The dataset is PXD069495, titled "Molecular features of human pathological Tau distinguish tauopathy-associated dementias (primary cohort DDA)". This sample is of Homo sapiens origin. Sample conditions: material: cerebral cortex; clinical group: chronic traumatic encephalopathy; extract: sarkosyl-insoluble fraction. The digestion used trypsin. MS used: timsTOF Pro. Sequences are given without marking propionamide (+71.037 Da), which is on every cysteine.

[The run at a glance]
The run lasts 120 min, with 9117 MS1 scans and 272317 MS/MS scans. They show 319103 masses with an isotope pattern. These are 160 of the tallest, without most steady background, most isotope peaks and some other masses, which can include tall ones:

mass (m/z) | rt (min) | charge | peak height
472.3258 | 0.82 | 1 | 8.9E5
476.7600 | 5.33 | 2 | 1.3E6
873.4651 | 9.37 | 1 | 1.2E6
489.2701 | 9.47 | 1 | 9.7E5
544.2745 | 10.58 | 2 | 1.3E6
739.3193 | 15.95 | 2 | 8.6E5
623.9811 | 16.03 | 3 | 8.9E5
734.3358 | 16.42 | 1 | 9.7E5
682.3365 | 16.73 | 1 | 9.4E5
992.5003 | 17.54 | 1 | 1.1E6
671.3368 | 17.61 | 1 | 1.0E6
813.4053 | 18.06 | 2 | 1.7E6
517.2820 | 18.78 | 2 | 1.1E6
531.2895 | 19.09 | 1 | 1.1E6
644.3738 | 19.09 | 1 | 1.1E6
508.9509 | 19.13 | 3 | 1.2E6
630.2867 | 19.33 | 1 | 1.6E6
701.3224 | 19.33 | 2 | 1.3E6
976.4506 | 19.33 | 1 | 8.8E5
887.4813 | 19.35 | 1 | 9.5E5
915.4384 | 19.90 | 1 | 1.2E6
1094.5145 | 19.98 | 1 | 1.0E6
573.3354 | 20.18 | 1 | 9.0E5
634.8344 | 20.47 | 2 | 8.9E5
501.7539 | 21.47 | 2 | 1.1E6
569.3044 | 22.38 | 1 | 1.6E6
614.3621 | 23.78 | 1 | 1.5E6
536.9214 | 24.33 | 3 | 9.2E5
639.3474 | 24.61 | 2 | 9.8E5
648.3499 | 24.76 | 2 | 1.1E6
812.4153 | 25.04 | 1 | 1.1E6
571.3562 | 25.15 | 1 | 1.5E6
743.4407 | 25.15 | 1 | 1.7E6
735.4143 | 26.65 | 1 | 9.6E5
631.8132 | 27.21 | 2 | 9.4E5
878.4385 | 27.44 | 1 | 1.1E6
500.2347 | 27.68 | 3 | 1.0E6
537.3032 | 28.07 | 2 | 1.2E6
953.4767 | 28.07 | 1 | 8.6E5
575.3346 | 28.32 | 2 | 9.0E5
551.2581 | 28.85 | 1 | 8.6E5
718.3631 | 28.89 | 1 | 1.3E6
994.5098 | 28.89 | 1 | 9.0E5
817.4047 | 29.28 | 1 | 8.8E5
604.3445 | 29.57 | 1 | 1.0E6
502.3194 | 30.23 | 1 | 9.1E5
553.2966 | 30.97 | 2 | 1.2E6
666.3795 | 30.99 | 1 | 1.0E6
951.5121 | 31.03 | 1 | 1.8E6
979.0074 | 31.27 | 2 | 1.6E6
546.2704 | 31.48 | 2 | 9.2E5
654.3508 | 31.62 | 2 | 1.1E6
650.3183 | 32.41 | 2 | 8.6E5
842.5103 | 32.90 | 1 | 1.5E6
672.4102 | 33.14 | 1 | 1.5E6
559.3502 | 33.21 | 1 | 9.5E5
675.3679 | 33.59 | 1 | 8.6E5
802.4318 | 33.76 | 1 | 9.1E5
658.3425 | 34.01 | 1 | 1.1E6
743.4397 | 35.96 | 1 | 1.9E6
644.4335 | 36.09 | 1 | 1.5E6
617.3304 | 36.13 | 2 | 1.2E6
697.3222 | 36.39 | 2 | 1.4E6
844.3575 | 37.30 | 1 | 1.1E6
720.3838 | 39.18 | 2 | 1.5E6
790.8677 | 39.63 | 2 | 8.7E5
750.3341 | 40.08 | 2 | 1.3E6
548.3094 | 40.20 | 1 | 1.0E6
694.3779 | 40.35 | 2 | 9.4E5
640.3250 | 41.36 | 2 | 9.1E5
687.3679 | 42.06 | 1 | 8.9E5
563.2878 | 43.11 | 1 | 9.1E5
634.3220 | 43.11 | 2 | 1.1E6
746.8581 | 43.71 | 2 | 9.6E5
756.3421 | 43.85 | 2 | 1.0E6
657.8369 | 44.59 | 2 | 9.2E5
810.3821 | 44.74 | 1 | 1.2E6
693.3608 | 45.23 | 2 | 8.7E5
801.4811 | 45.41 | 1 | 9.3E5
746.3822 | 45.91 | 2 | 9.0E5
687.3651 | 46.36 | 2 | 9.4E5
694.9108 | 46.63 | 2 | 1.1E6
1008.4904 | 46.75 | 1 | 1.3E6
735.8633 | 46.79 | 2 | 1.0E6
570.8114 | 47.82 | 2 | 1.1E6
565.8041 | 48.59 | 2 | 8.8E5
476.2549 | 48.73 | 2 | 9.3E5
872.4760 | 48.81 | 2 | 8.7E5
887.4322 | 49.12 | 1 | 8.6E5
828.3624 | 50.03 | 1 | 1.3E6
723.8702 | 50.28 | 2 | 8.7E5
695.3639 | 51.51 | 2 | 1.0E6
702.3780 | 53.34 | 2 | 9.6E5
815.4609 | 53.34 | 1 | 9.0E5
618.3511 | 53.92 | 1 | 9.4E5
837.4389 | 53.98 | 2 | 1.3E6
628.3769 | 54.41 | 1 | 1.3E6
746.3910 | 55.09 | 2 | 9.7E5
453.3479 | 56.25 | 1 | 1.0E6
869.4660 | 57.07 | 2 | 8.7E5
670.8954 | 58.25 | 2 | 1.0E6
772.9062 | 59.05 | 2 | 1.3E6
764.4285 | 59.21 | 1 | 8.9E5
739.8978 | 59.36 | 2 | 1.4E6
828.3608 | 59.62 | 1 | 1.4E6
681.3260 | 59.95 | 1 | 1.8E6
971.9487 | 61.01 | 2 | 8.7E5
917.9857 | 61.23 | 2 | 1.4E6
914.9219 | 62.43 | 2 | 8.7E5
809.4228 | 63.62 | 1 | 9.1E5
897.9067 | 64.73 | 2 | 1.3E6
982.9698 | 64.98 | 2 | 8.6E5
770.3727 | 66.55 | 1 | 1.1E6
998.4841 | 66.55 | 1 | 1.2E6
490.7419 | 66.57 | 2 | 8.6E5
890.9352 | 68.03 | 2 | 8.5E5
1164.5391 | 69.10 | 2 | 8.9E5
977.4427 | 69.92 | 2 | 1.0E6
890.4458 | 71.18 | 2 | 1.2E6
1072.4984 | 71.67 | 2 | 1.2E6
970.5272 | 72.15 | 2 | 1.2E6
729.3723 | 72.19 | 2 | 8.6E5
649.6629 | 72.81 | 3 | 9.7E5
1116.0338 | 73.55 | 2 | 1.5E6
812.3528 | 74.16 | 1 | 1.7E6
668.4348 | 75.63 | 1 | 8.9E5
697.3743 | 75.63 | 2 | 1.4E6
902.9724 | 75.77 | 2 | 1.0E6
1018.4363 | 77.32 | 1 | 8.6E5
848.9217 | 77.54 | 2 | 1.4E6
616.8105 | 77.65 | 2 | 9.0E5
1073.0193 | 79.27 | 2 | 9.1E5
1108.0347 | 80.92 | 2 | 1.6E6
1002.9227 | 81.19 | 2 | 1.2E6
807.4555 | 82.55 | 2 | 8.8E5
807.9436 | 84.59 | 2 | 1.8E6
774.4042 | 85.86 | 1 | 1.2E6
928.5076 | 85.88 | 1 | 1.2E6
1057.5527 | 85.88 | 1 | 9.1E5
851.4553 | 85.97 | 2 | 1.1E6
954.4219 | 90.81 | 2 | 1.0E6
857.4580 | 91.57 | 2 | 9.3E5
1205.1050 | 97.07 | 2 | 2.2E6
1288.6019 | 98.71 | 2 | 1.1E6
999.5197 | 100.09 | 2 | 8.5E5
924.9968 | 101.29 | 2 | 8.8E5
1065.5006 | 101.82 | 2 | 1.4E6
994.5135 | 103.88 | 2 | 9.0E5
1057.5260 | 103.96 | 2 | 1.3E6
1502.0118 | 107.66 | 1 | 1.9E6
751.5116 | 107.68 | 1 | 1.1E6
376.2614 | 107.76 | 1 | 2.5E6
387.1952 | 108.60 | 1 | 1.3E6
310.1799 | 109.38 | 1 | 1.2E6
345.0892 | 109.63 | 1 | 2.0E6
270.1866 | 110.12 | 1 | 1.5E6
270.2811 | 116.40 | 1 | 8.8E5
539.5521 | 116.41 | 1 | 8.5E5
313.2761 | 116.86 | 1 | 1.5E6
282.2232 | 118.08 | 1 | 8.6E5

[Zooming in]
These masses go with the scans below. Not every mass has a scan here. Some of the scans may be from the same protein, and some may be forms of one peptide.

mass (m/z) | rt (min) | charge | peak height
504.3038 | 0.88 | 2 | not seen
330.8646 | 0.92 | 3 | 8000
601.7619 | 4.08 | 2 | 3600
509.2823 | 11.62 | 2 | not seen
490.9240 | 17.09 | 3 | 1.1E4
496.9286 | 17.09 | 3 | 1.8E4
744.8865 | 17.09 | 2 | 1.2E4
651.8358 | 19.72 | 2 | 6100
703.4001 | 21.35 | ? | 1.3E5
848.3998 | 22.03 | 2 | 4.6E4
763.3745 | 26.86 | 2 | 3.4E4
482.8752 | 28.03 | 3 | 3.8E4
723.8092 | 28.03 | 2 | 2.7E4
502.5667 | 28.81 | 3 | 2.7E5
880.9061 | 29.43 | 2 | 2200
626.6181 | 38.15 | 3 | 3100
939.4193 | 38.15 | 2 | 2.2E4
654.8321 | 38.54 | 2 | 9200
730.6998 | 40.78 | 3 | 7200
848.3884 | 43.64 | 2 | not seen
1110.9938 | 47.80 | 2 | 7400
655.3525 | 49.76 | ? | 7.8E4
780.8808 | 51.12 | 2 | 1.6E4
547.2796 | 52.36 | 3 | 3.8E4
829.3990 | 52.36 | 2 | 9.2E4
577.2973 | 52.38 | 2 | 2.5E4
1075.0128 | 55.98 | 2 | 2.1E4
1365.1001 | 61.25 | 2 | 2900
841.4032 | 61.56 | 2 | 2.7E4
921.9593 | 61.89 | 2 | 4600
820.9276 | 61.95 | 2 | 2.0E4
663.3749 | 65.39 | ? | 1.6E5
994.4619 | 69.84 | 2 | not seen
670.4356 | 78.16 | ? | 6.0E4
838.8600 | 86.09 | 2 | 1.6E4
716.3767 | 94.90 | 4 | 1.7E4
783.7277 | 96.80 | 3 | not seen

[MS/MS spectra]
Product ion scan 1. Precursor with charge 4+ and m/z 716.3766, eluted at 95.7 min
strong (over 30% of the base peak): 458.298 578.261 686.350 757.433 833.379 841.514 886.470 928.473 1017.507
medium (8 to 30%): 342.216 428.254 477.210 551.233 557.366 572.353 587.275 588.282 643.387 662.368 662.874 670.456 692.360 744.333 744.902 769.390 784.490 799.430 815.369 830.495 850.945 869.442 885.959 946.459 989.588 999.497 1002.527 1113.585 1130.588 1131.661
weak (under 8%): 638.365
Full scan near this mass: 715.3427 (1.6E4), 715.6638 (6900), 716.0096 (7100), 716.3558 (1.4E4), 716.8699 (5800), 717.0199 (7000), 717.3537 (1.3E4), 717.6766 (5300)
Fragment annotation: y(4) 458.298, y(5) 557.366, b(5) 587.275, b(12) 2+ 662.368, b(12) 2+ M+1 662.874, y(6) 670.456, b(6) 686.350, b(20) 3+ 769.390, y(7) 784.490, b(7) 799.430, y(8) 841.514, b(15) 2+ 850.945, b(8) 928.473, b(10) 1113.585
Hits:
  SRDVEVLEGKPIYVDCFGNLVPLTK - 90%
Protein: Ankyrin-2 (ANK2, Q01484)

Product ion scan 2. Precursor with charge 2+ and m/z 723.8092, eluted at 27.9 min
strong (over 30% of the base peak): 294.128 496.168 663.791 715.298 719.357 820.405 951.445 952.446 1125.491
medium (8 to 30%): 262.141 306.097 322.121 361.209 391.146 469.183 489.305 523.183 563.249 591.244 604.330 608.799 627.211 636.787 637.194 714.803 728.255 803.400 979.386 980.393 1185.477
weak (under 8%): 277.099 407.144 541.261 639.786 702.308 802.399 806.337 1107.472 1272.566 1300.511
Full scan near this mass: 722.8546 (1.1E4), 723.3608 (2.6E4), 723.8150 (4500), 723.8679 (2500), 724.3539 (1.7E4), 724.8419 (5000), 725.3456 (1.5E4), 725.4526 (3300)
Fragment annotation: y(2) 262.141, a(2) 294.128, int CM 306.097, b(2) 322.121, y(3) 361.209, int CMT 407.144, y(4) 489.305, b(3) 496.168, y(9) 2+ 563.249, y(5) 604.330, b(4) 627.211, y(10) 2+ 636.787, parent-H2O 2+ 714.803, parent-NH3 2+ 715.298, y(6) 719.357, b(5) 728.255, y(7)-H2O 802.399, y(7) 820.405, y(8) 951.445, y(8) M+1 952.446, y(9)-H2O 1107.472, y(9) 1125.491, b(9) 1185.477, y(10) 1272.566, b(10) 1300.511
Hits:
  CFCMTDDKVDK - 99%
Protein: Ankyrin-2 (ANK2, Q01484) (or a close relative)

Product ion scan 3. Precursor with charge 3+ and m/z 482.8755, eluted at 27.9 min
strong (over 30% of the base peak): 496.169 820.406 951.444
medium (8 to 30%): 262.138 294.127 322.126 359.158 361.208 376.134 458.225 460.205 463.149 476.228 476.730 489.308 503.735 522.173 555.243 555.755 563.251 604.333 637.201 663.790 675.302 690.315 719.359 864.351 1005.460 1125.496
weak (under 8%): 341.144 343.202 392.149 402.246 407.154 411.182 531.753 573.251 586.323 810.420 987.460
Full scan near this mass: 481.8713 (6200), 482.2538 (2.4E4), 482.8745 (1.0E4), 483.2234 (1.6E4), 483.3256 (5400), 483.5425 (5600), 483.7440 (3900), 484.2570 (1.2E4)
Same neutral mass as scan 2, in a different charge state and at about the same time. The peaks in common include scan 2's y(3), y(4), y(5), y(6), y(7), y(8), y(9) and y(9) 2+.
Fragment annotation: y(2) 262.138, a(2) 294.127, b(2) 322.126, y(3)-H2O 343.202, int DDK 359.158, y(3) 361.208, int DDKV 458.225, int TDDK 460.205, int MTDD 463.149, y(8) 2+ 476.228, y(8) 2+ M+1 476.730, y(4) 489.308, b(3) 496.169, int CMTD 522.173, y(9) 2+ 563.251, y(5)-H2O 586.323, y(5) 604.333, y(6) 719.359, y(7) 820.406, y(8) 951.444, y(9) 1125.496
Hits:
  CFCMTDDKVDK - 99%
Protein: Ankyrin-2 (ANK2, Q01484) (or a close relative)

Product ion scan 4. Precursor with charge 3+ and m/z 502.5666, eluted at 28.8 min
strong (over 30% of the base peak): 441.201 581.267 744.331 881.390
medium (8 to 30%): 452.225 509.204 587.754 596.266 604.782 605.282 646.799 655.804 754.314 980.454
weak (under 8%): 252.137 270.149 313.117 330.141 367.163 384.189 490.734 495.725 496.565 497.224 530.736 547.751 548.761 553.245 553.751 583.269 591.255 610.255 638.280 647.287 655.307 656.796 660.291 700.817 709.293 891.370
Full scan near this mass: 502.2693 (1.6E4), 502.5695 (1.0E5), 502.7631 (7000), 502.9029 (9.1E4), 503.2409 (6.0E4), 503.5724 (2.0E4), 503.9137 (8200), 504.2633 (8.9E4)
Fragment annotation: no assignments
Hits: none found

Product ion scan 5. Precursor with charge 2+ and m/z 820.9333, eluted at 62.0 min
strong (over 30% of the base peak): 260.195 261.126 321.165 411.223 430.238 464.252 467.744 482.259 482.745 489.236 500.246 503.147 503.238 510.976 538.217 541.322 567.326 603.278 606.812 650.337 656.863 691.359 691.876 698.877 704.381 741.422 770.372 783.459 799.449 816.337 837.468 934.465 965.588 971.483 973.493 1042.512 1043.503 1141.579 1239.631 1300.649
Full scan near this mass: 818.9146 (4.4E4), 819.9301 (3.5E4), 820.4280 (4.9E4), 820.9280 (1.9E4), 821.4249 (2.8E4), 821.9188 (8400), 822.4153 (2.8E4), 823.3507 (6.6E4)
Fragment annotation: b(4)-H2O 411.223, b(5)-H2O 482.259, y(12) 2+ 606.812, y(7) 741.422, y(9) 971.483, y(10) 1042.512, y(11) 1141.579
Hits:
  EVLSAVADDSLAVSHK - 90%
Protein: Ankyrin-2 (ANK2, Q01484)

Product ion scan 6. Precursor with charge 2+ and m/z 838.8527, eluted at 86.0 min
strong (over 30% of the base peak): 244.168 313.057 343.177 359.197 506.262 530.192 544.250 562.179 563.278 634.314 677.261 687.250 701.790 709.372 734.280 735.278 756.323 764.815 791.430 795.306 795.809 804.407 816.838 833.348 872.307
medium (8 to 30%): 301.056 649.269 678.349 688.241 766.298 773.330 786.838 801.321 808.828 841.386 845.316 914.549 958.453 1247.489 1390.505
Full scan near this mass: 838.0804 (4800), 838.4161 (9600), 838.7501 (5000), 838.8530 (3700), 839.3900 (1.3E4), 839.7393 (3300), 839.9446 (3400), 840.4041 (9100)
Fragment annotation: no assignments
Hits: none found

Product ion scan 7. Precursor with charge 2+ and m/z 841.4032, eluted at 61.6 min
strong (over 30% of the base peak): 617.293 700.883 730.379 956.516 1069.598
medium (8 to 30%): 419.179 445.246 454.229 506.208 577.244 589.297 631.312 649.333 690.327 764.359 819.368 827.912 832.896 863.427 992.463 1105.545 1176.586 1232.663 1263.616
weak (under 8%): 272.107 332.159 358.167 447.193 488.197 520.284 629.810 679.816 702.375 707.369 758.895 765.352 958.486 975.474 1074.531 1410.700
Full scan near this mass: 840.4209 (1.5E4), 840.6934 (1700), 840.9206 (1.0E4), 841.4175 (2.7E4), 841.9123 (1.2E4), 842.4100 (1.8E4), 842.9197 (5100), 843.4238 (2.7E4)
Fragment annotation: b(2) 272.107, b(3) 419.179, b(4)-H2O 488.197, b(4) 506.208, b(5) 577.244, parent-NH3 2+ 832.896, y(9) 1105.545, y(10) 1176.586, y(11) 1263.616, y(12) 1410.700
Hits:
  CPFSADENYRPLAK - 70%
Protein: Pericentriolar material 1 protein (PCM1, Q15154), if the peptide is right

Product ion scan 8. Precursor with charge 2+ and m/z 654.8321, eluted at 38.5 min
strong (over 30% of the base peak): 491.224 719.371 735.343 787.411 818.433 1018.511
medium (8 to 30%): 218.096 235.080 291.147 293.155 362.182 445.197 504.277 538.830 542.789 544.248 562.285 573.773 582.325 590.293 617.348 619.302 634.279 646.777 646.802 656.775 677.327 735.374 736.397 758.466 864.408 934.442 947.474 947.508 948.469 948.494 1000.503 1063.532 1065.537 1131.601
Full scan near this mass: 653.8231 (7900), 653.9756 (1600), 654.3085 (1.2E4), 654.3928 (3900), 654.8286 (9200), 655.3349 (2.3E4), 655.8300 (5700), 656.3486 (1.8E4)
Fragment annotation: no assignments
Hits: not identified

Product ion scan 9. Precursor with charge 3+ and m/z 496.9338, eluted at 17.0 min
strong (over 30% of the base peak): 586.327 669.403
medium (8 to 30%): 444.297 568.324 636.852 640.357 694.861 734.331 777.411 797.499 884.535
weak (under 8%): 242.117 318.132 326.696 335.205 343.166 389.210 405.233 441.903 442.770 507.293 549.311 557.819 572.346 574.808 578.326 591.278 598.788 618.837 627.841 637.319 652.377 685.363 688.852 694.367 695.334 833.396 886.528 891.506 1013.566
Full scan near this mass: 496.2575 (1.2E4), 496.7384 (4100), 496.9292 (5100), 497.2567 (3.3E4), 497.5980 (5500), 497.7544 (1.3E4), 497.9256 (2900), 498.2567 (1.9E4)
Fragment annotation: b(3) 318.132, y(6)-NH3 2+ 326.696, y(6) 2+ 335.205, y(8) 2+ 442.770, y(4) 444.297, y(9) 2+ 507.293, y(10)-NH3 2+ 549.311, y(10) 2+ 557.819, y(5) 572.346, y(11) 2+ 586.327, y(12)-H2O 2+ 627.841, y(12) 2+ 636.852, y(6)-NH3 652.377, y(6) 669.403, y(13)-H2O 2+ 685.363, y(13) 2+ 694.367, y(7) 797.499, y(8) 884.535, y(9) 1013.566
Hits:
  TDTGTESKPQGVIR - 90%
Protein: Ankyrin-2 (ANK2, Q01484)

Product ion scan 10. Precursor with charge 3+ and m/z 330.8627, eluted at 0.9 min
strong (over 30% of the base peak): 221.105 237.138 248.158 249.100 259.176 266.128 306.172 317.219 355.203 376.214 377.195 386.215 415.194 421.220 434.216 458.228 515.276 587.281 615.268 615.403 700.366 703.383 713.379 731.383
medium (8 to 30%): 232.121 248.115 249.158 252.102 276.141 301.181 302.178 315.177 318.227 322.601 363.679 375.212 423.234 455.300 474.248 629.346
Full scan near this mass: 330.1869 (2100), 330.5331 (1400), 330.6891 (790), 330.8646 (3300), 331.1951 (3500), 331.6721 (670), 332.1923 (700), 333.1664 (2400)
Fragment annotation: a(2) 221.105, b(2) 249.100, y(3) 317.219, b(3) 377.195, b(4) 474.248, b(7)-H2O 713.379, b(7) 731.383
Hits:
  [-17.0265]-QHKPSLGIK - 95%
Protein: Ankyrin-2 (ANK2, Q01484)

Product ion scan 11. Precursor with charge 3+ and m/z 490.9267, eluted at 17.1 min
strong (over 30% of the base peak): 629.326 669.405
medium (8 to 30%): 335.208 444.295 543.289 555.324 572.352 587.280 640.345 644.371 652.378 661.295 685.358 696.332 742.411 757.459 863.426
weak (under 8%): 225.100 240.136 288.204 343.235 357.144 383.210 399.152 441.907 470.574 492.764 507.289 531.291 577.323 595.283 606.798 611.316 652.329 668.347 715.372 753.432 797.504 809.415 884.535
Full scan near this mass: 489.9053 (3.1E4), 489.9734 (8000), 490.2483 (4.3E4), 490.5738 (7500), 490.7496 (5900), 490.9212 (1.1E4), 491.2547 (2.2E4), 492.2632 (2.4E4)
Relative to scan 9, this peptide measures about 18.02 Da lighter. Shared peaks include scan 9's y(4), y(5), y(6), y(6) 2+, y(7), y(8) and y(9) 2+. Moved by the same mass, divided by the ion's charge: that scan's y(11) 2+ to 577.323, y(13) 2+ to 685.358.
Fragment annotation: y(2) 288.204, y(6) 2+ 335.208, b(4)-H2O 357.144, y(4) 444.295, y(9) 2+ 507.289, y(5)-NH3 555.324, y(5) 572.352, y(11) 2+ 577.323, y(6)-NH3 652.378, y(6) 669.405, y(13) 2+ 685.358, y(7) 797.504, y(8) 884.535
Hits:
  TDTGT[-18.0106]ESKPQGVIR - 70%
  TDTGTE[-18.0106]SKPQGVIR - 10%
  TDT[-18.0106]GTESKPQGVIR - 5%
Protein: Ankyrin-2 (ANK2, Q01484)

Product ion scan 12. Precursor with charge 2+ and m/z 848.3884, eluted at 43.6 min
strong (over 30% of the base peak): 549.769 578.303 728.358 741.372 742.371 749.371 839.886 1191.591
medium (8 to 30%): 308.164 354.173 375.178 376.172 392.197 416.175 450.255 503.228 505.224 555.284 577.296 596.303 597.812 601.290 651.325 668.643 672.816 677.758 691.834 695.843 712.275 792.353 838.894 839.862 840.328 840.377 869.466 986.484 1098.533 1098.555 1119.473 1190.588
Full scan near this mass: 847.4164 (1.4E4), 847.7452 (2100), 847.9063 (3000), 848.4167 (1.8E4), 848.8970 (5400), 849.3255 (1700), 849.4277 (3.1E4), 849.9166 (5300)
Fragment annotation: y(8) 2+ 549.769, y(4) 578.303, b(6) 712.275, y(11) 2+ 728.358, y(5) 741.372, parent-NH3 2+ 839.862, y(6) 869.466, y(8) 1098.533
Hits:
  [-17.0265]-QELEDNDKYQQFR - 99%
Protein: Ankyrin-2 (ANK2, Q01484)

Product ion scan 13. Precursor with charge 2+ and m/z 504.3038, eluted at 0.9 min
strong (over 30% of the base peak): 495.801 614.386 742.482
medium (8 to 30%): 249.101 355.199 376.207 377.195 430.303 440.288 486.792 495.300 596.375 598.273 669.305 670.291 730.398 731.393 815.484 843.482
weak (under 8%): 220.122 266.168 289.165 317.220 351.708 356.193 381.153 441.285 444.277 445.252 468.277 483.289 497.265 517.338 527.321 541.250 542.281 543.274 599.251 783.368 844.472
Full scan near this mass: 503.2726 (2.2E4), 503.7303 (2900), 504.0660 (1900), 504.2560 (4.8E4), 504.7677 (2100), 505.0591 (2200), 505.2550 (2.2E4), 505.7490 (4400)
Fragment annotation: b(2)-NH3 249.101, y(3) 317.220, int PSLG 355.199, b(3)-H2O 376.207, b(3)-NH3 377.195, y(4) 430.303, parent-H2O 2+ 495.300, y(5) 517.338, y(6)-H2O 596.375, y(6) 614.386, b(7)-H2O 730.398, b(7)-NH3 731.393, y(7) 742.482, b(8)-H2O 843.482, b(8)-NH3 844.472
Hits:
  QHKPSLGIK - 99%
Protein: Ankyrin-2 (ANK2, Q01484)

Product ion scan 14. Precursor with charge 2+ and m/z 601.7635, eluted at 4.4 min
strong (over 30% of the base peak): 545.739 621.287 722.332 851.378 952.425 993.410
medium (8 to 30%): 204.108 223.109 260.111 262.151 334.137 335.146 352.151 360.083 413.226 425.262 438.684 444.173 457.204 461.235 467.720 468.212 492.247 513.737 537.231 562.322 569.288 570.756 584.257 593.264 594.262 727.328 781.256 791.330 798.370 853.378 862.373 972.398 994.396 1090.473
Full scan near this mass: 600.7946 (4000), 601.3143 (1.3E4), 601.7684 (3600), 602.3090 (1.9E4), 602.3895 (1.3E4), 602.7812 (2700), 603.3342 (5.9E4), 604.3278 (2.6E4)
Fragment annotation: a(2) 223.109, y(2) 262.151, b(3)-H2O 334.137, b(3) 352.151, y(4) 492.247, y(5) 621.287, y(6) 722.332, y(7) 851.378, y(8) 952.425
Hits:
  SYTETETESR - 99%
Protein: Ankyrin-2 (ANK2, Q01484)

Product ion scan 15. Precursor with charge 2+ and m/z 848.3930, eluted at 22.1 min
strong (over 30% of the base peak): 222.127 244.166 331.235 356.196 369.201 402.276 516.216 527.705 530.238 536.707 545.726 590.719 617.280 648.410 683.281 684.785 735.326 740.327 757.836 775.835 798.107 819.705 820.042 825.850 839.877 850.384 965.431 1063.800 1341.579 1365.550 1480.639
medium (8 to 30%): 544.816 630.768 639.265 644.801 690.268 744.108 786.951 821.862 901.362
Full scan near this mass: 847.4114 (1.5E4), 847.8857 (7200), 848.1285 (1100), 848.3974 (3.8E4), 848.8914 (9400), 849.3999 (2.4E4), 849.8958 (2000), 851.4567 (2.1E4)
Fragment annotation: y(3) 331.235, y(4) 402.276, b(12) 2+ 683.281, parent-NH3 2+ 839.877, b(12) 1365.550
Hits:
  RQDDCTGSCSVALAK - 60%
Protein: Ankyrin-2 (ANK2, Q01484), if the peptide is right

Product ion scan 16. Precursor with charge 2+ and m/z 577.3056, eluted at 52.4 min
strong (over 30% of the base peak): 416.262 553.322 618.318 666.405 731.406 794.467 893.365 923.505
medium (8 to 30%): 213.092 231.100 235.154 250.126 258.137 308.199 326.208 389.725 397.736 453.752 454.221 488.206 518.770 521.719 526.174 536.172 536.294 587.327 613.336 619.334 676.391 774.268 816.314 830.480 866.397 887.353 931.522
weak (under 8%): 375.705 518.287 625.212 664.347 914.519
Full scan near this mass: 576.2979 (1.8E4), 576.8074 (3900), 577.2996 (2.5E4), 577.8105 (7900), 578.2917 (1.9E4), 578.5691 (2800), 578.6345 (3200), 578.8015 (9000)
Fragment annotation: b(2) 231.100, y(6) 2+ 397.736, y(3) 416.262, y(7)-NH3 2+ 453.752, b(4) 488.206, y(4)-NH3 536.294, y(4) 553.322, y(5) 666.405, y(6) 794.467, b(7) 866.397, y(7) 923.505
Hits:
  TEEQIHQIR - 99%
Protein: Ankyrin-2 (ANK2, Q01484)

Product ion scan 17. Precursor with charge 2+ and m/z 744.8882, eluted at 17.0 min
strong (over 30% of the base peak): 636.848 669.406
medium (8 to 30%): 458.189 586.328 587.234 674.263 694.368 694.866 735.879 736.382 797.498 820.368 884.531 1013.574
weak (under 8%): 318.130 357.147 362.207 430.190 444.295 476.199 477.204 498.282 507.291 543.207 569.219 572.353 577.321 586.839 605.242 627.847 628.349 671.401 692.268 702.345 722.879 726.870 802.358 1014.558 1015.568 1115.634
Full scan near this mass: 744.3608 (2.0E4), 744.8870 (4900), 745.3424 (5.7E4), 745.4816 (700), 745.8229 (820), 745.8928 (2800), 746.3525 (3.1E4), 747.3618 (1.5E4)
Same neutral mass as scan 9, in a different charge state and at about the same time. Recurring here: that scan's y(6), y(7), y(8), y(9), y(9) 2+, y(11) 2+, y(12) 2+ and y(13) 2+.
Fragment annotation: b(3) 318.130, y(4) 444.295, b(5)-H2O 458.189, b(5) 476.199, y(9)-H2O 2+ 498.282, y(9) 2+ 507.291, y(5) 572.353, y(11)-H2O 2+ 577.321, y(11) 2+ 586.328, b(6)-H2O 587.234, b(6) 605.242, y(12)-H2O 2+ 627.847, y(12) 2+ 636.848, y(6) 669.406, b(7)-H2O 674.263, b(7) 692.268, y(13) 2+ 694.368, y(13) 2+ M+1 694.866, parent-H2O 2+ 735.879, parent-NH3 2+ 736.382, y(7) 797.498, b(8)-H2O 802.358, b(8) 820.368, y(8) 884.531, y(9) 1013.574
Hits:
  TDTGTESKPQGVIR - 99%
Protein: Ankyrin-2 (ANK2, Q01484)

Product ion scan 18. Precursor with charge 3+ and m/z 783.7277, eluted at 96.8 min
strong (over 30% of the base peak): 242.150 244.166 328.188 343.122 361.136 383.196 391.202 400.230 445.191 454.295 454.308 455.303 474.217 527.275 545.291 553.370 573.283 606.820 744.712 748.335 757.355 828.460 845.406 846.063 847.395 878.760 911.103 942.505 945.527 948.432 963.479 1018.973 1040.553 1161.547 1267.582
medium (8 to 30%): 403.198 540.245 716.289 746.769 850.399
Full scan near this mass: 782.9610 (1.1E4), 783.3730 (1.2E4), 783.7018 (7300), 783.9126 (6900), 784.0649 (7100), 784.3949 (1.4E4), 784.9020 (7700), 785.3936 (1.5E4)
Fragment annotation: y(2) 244.166, b(4)-H2O 343.122, b(4) 361.136, int LTDD 445.191, y(4) 454.308, b(5) 474.217, a(6) 545.291, y(5) 553.370, b(6) 573.283, y(7) 828.460, b(8) 850.399, y(8) 942.505, b(9) 963.479, b(11)-H2O 1161.547
Hits:
  DSTGLVNYLTDDLNTCVPLPK - 99%
Protein: Ankyrin-2 (ANK2, Q01484)

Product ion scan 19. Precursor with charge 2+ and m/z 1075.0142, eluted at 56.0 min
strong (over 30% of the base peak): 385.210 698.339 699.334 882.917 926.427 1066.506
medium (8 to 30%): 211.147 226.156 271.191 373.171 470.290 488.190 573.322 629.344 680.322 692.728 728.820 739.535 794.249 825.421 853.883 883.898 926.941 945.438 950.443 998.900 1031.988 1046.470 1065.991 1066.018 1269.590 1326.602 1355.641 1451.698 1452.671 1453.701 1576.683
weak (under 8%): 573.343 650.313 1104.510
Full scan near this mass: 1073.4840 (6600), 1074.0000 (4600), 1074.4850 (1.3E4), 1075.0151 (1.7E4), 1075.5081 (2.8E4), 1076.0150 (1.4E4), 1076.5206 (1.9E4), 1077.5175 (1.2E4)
Fragment annotation: y(2)-H2O 226.156, int TPSS 373.171, b(4) 385.210, y(5) 573.322, b(7)-H2O 680.322, b(7) 698.339, y(16) 2+ 882.917, y(17) 2+ 926.427, parent-H2O 2+ 1066.018, parent-NH3 2+ 1066.506, b(13) 1326.602, y(13) 1451.698, b(15) 1576.683
Hits:
  SPLSPDTPSSEEVSYEVTPK - 90%
Protein: Ankyrin-2 (ANK2, Q01484)

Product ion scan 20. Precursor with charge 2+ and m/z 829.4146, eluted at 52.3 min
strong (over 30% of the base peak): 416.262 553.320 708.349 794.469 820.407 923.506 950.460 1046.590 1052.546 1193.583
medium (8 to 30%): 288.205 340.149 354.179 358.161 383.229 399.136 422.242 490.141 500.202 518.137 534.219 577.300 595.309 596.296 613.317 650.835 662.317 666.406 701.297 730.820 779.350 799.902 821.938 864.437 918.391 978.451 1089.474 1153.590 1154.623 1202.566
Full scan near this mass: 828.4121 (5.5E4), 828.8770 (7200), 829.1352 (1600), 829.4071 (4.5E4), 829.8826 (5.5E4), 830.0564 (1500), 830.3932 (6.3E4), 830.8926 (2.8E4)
Relative to scan 16, the neutral mass is about 504.22 Da heavier. The two peak together, so the shorter may have broken off the longer in the ion source. Shared peaks include scan 16's y(3), y(4), y(5), y(6) and y(7).
Fragment annotation: y(2) 288.205, b(3)-H2O 340.149, b(3) 358.161, y(3) 416.262, y(4) 553.320, y(9) 2+ 577.300, y(10) 2+ 650.835, y(5) 666.406, y(11) 2+ 708.349, y(6) 794.469, parent-H2O 2+ 820.407, y(7) 923.506, y(8) 1052.546, y(9) 1153.590
Hits:
  ELDFTEEQIHQIR - 99%
Protein: Ankyrin-2 (ANK2, Q01484)

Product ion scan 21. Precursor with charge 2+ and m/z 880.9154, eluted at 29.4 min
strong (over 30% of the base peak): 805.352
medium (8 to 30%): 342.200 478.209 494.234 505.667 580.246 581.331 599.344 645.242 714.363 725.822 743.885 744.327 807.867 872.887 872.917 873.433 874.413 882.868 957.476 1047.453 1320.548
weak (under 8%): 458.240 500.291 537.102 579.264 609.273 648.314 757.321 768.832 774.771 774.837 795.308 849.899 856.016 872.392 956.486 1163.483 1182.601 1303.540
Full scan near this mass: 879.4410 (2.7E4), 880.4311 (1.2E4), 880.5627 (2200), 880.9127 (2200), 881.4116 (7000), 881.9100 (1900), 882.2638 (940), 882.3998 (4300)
Fragment annotation: int IVE 342.200, y(3) 478.209, y(4) 579.264, b(6)-H2O 581.331, b(6) 599.344, b(7) 714.363, y(13) 2+ 774.837, y(6) 805.352, parent-NH3 2+ 872.392, parent-NH3 2+ M+1 872.887, b(9) 956.486, y(8) 1047.453, y(11)-NH3 1303.540, y(11) 1320.548
Hits:
  VIVESADNQPETCER - 99%
Protein: Ankyrin-2 (ANK2, Q01484)

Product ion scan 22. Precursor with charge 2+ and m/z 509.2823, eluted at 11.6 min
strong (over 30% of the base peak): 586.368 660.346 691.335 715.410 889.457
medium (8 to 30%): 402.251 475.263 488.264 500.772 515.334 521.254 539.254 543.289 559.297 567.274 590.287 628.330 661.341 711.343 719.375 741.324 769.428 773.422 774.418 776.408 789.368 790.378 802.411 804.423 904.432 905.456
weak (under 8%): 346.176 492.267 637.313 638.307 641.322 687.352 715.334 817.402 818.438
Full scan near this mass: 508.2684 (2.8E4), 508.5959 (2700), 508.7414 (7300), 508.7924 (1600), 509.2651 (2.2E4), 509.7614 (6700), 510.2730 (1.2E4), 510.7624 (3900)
Fragment annotation: y(4) 402.251, parent-NH3 2+ 500.772, y(5) 515.334, y(6) 586.368, b(6) 687.352, y(7) 715.410, y(8) 889.457
Hits:
  KCEALAVGR - 99%
Protein: Ankyrin-2 (ANK2, Q01484)

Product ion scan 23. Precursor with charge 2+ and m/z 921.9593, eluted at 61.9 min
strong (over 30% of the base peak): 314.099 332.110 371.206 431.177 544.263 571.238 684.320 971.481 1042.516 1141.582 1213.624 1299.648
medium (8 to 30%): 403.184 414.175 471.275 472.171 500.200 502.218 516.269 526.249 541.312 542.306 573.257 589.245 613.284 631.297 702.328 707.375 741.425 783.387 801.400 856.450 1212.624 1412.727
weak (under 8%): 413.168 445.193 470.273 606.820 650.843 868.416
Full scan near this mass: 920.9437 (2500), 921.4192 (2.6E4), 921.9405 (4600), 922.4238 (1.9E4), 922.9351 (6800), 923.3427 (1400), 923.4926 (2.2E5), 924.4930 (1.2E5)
Compared with scan 5, the neutral mass is about 202.05 Da heavier. The peaks in common include scan 5's y(7), y(9), y(10), y(11) and y(12) 2+.
Fragment annotation: b(3)-H2O 314.099, b(3) 332.110, y(3) 371.206, a(4) 403.184, b(4)-H2O 413.168, b(4) 431.177, y(4) 470.273, a(5) 516.269, b(5)-H2O 526.249, y(5) 541.312, b(5) 544.263, y(12) 2+ 606.820, b(6)-H2O 613.284, b(6) 631.297, b(7)-H2O 684.320, b(7) 702.328, y(7) 741.425, b(8)-H2O 783.387, b(8) 801.400, y(8) 856.450, y(9) 971.481, y(10) 1042.516, y(11) 1141.582, y(12) 1212.624, y(13) 1299.648, y(14) 1412.727
Hits:
  DSEVLSAVADDSLAVSHK - 99%
Protein: Ankyrin-2 (ANK2, Q01484)

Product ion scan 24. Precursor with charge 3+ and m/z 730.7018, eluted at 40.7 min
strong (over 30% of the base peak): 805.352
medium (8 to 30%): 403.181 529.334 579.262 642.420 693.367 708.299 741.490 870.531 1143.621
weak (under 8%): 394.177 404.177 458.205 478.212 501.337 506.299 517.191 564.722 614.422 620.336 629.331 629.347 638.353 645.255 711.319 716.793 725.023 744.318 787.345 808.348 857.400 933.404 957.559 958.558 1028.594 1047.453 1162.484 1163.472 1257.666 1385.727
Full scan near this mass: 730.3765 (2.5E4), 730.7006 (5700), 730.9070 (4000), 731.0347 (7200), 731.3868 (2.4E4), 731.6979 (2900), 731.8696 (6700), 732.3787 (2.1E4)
Compared with scan 21, the neutral mass is about 429.27 Da heavier. Shared peaks include scan 21's y(3), y(4), y(6) and y(8). Moved by the same mass: scan 21's b(6) to 1028.594 (b(10) here), b(7) to 1143.621 (b(11) here), b(9) to 1385.727 (b(13) here).
Fragment annotation: y(6)-H2O 2+ 394.177, y(6) 2+ 403.181, y(7)-H2O 2+ 458.205, y(3) 478.212, a(5) 501.337, b(10)-NH3 2+ 506.299, b(5) 529.334, y(4) 579.262, a(6) 614.422, b(12)-H2O 2+ 620.336, b(12) 2+ 629.331, b(6) 642.420, b(13) 2+ 693.367, y(5) 708.299, y(12)-NH3 2+ 716.793, parent-NH3 3+ 725.023, b(7) 741.490, y(6)-H2O 787.345, y(6) 805.352, b(8) 870.531, y(7) 933.404, b(9) 957.559, b(9) M+1 958.558, b(10) 1028.594, y(8) 1047.453, b(11) 1143.621, y(9) 1162.484, b(12) 1257.666, b(13) 1385.727
Hits:
  KTSLVIVESADNQPETCER - 99%
Protein: Ankyrin-2 (ANK2, Q01484)

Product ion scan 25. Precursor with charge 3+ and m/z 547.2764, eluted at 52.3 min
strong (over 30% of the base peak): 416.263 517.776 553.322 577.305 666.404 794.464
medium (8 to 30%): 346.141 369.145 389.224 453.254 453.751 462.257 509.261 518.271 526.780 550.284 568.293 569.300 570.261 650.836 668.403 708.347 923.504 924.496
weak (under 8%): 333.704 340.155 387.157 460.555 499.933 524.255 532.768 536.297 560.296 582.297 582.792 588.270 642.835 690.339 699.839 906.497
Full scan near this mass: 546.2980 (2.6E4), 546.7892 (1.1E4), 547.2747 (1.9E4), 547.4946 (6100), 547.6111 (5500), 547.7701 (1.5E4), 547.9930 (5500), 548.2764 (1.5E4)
Relative to scan 20, this peptide measures about 18.01 Da lighter. Recurring here: that scan's y(3), y(4), y(5), y(6), y(7), y(9) 2+, y(10) 2+ and y(11) 2+. Moved by the same mass: scan 20's b(3) to 340.155.
Fragment annotation: y(5) 2+ 333.704, b(3) 340.155, y(6)-NH3 2+ 389.224, y(3) 416.263, y(7)-H2O 2+ 453.254, y(7)-NH3 2+ 453.751, y(7) 2+ 462.257, y(8)-H2O 2+ 517.776, y(8)-NH3 2+ 518.271, y(8) 2+ 526.780, y(4)-NH3 536.297, y(4) 553.322, y(9)-H2O 2+ 568.293, b(5)-H2O 570.261, y(9) 2+ 577.305, b(5) 588.270, y(10) 2+ 650.836, y(5) 666.404, y(11)-NH3 2+ 699.839, y(11) 2+ 708.347, y(6) 794.464, y(7) 923.504
Hits:
  [-18.0106]-ELDFTEEQIHQIR - 75%
Protein: Ankyrin-2 (ANK2, Q01484), if the peptide is right

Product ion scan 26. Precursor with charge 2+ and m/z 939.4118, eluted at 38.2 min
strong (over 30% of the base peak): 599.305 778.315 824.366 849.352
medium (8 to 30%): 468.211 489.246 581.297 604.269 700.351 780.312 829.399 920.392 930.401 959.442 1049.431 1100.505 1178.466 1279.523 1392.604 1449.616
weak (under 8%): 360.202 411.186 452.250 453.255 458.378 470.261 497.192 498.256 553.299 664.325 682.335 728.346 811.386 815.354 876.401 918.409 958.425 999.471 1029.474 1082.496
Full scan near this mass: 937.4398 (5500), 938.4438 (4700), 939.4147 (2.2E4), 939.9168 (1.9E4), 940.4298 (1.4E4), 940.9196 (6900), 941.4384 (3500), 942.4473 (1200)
Fragment annotation: y(3) 360.202, b(4)-H2O 411.186, b(5)-H2O 468.211, int PTGLT 470.261, y(4) 489.246, b(6)-H2O 581.297, b(6) 599.305, y(5) 604.269, b(7)-H2O 682.335, b(7) 700.351, y(6) 778.315, b(8)-H2O 811.386, y(15)-H2O 2+ 815.354, y(15) 2+ 824.366, b(8) 829.399, y(7) 849.352, y(8) 920.392, parent-H2O 2+ 930.401, b(9) 958.425, b(10) 1029.474, y(9) 1049.431, b(11)-H2O 1082.496, b(11) 1100.505, y(10) 1178.466, y(11) 1279.523, y(12) 1392.604, y(13) 1449.616
Hits:
  ETPTGLTEEAACDEGQR - 99%
Protein: Ankyrin-2 (ANK2, Q01484)

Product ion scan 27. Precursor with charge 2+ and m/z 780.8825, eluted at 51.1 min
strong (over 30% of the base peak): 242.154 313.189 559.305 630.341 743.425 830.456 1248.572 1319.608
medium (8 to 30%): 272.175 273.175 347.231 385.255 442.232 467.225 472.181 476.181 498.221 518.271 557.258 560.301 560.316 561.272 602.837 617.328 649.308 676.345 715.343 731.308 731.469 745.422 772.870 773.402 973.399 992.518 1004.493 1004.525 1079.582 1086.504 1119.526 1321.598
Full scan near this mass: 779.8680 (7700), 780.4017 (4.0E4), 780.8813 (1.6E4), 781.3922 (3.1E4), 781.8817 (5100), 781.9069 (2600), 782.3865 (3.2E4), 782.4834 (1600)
Fragment annotation: b(2) 242.154, y(2) 272.175, b(3) 313.189, y(3) 385.255, b(4) 442.232, b(5) 557.258, y(4) 559.305, y(5) 630.341, y(12)-H2O 2+ 715.343, b(6) 731.308, y(6) 743.425, y(7) 830.456, y(8) 1004.493, y(9) 1119.526, y(10) 1248.572, y(11) 1319.608
Hits:
  LQAEDCSIACLPR - 99%
Protein: Receptor-type tyrosine-protein phosphatase kappa (PTPRK, Q15262)

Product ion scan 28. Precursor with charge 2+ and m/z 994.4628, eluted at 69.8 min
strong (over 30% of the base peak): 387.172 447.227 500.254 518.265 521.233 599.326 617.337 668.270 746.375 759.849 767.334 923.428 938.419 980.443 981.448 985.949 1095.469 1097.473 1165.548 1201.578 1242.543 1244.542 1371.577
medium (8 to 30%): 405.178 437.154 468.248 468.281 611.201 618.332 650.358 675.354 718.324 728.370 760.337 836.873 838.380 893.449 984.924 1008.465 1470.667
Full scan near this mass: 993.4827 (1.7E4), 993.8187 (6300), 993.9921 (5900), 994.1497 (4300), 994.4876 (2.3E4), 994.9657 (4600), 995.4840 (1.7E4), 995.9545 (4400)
Fragment annotation: b(4) 447.227, b(5)-H2O 500.254, b(5) 518.265, y(5) 521.233, b(6)-H2O 599.326, b(6) 617.337, y(6) 668.270, b(7)-H2O 728.370, b(7) 746.375, y(7) 767.334, y(16) 2+ 836.873, b(8) 893.449, y(9) 923.428, y(10) 980.443, y(10) M+1 981.448, parent-NH3 2+ 985.949, b(9) 1008.465, y(11) 1095.469, y(12) 1242.543, y(13) 1371.577, y(14) 1470.667
Hits:
  TTIMAVEFDGGVVM[+15.9949]GSDSR - 99%
Protein: Proteasome subunit beta type-9 (PSMB9, P28065)

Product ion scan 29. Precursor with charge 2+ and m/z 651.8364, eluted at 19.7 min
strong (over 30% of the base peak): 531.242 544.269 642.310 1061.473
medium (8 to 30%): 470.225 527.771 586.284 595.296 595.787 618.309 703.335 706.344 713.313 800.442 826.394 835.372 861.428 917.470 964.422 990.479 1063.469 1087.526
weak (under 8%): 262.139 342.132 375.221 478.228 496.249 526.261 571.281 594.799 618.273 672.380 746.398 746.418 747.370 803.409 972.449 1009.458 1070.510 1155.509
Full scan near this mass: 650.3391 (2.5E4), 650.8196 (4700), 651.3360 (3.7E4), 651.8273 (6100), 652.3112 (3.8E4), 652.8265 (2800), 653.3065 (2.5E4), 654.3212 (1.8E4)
Fragment annotation: y(4) 478.228, y(9) 2+ 531.242, y(6) 706.344, y(7) 835.372, y(8) 964.422, y(9) 1061.473
Hits:
  KLPEEEVESSR - 99%
Protein: Pericentriolar material 1 protein (PCM1, Q15154)

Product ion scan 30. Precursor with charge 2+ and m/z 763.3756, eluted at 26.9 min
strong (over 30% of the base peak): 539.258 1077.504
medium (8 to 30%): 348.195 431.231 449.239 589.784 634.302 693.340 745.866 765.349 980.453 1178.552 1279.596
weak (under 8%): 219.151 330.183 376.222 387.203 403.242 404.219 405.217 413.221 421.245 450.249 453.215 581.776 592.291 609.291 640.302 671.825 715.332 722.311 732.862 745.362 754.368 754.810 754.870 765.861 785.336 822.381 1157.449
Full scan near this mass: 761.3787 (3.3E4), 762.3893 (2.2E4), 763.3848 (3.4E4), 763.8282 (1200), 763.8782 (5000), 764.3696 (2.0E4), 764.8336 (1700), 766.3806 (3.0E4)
Fragment annotation: a(2) 219.151, b(3)-H2O 330.183, b(3) 348.195, y(3) 376.222, a(4) 421.245, b(4)-H2O 431.231, b(4) 449.239, y(8)-H2O 2+ 453.215, y(10) 2+ 539.258, y(11) 2+ 589.784, y(5) 592.291, y(12) 2+ 640.302, y(6) 693.340, parent-H2O 2+ 754.368, parent-NH3 2+ 754.870, y(7) 822.381, y(9) 980.453, y(10) 1077.504, y(11) 1178.552, y(12) 1279.596
Hits:
  FVTTPGTETSETQK - 99%
Protein: Ankyrin-2 (ANK2, Q01484)

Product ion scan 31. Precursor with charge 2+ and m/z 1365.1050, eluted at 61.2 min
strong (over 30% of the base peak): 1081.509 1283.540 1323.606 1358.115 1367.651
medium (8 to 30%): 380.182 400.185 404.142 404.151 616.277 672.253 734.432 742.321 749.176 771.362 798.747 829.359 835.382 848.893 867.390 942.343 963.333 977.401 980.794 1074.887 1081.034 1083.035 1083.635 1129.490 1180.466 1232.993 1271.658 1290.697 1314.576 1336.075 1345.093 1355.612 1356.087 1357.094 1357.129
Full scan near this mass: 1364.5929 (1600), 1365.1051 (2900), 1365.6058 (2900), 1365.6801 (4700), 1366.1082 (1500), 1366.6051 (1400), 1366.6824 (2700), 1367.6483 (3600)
Fragment annotation: y(3)-NH3 380.182, b(4) 400.185, y(6) 742.321, y(7) 829.359, y(21) 2+ 1129.490, parent-H2O 2+ 1355.612, parent-NH3 2+ 1356.087
Hits:
  NEGVAGSPCGSLMEGTPQISSEESYK with an M+1 precursor - 35%
  NEGVAGSPCGSLMEGTPQ[+0.9840]ISSEESYK - 15%
  N[+0.9840]EGVAGSPCGSLMEGTPQISSEESYK - 5%
Protein: Ankyrin-2 (ANK2, Q01484), if the peptide is right

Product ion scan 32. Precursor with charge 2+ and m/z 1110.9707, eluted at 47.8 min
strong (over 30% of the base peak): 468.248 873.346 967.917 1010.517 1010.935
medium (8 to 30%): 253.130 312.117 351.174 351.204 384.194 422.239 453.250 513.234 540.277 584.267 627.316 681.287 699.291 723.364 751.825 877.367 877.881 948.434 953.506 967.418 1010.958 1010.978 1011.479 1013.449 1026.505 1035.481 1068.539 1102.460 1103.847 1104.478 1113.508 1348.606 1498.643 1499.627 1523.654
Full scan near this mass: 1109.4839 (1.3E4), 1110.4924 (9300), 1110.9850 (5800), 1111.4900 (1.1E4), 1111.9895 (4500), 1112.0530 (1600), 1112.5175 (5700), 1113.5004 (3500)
Fragment annotation: y(2) 253.130, y(4) 453.250, b(5) 513.234, y(5) 540.277, b(6) 584.267, y(6) 627.316, b(7)-H2O 681.287, b(7) 699.291, b(8) 873.346, y(9) 948.434, y(18) 2+ 967.418, y(18) 2+ M+1 967.917, y(19) 2+ 1010.935, y(10) 1035.481, parent-NH3 2+ 1102.460, y(13) 1348.606
Hits:
  AESPQADCPSESFSSSSSLPH - 99%
Protein: Ankyrin-2 (ANK2, Q01484)

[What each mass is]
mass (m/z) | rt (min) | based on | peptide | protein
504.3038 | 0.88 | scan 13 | QHKPSLGIK | ANK2
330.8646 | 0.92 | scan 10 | [-17.0265]-QHKPSLGIK | ANK2
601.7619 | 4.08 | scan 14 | SYTETETESR | ANK2
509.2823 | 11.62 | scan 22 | KCEALAVGR | ANK2
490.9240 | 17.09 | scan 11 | TDTGT[-18.0106]ESKPQGVIR (site uncertain) | ANK2
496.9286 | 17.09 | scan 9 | TDTGTESKPQGVIR | ANK2
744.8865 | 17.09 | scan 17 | TDTGTESKPQGVIR | ANK2
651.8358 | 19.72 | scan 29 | KLPEEEVESSR | PCM1
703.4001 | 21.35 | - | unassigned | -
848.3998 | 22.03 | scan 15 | RQDDCTGSCSVALAK (uncertain) | ANK2, if the peptide is right
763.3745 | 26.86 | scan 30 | FVTTPGTETSETQK | ANK2
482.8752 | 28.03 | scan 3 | CFCMTDDKVDK | ANK2 (or a close relative)
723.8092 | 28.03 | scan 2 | CFCMTDDKVDK | ANK2 (or a close relative)
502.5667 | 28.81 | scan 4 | unassigned | -
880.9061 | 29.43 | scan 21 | VIVESADNQPETCER | ANK2
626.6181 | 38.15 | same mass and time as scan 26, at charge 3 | ETPTGLTEEAACDEGQR | ANK2
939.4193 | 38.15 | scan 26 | ETPTGLTEEAACDEGQR | ANK2
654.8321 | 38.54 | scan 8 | unassigned | -
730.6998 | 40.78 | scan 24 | KTSLVIVESADNQPETCER | ANK2
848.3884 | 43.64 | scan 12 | [-17.0265]-QELEDNDKYQQFR | ANK2
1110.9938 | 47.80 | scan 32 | AESPQADCPSESFSSSSSLPH | ANK2
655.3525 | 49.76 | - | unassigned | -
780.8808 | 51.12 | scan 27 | LQAEDCSIACLPR | PTPRK
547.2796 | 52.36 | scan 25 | [-18.0106]-ELDFTEEQIHQIR (uncertain) | ANK2, if the peptide is right
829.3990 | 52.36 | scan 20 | ELDFTEEQIHQIR | ANK2
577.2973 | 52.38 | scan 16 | TEEQIHQIR | ANK2
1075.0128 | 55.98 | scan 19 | SPLSPDTPSSEEVSYEVTPK | ANK2
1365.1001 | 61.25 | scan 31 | NEGVAGSPCGSLMEGTPQISSEESYK with an M+1 precursor (only a guess) | ANK2, if the peptide is right
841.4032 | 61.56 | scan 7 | CPFSADENYRPLAK (uncertain) | PCM1, if the peptide is right
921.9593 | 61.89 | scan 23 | DSEVLSAVADDSLAVSHK | ANK2
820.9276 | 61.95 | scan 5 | EVLSAVADDSLAVSHK | ANK2
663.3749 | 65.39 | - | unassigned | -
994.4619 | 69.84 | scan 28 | TTIMAVEFDGGVVM[+15.9949]GSDSR | PSMB9
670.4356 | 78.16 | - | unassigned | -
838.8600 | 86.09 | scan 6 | unassigned | -
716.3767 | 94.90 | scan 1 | SRDVEVLEGKPIYVDCFGNLVPLTK | ANK2
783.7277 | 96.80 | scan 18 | DSTGLVNYLTDDLNTCVPLPK | ANK2

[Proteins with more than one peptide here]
- Scans 1, 2, 3, 5, 9, 10, 11, 12, 13, 14, 16, 17, 18, 19, 20, 21, 22, 23, 24, 26, 30 and 32: 18 peptides of Ankyrin-2 (ANK2, Q01484). These scans cover residues 1346-1356, 1370-1394, 1632-1652, 1665-1673, 1693-1701, 2142-2154, 2338-2354, 2391-2404, 2417-2434, 2534-2553, 2832-2852, 3409-3418, 3590-3602, 3773-3786 and 3843-3861 of its 3957 residues. 1 of the peptides could also come from a close relative. Scans 15, 25 and 31 may belong here too.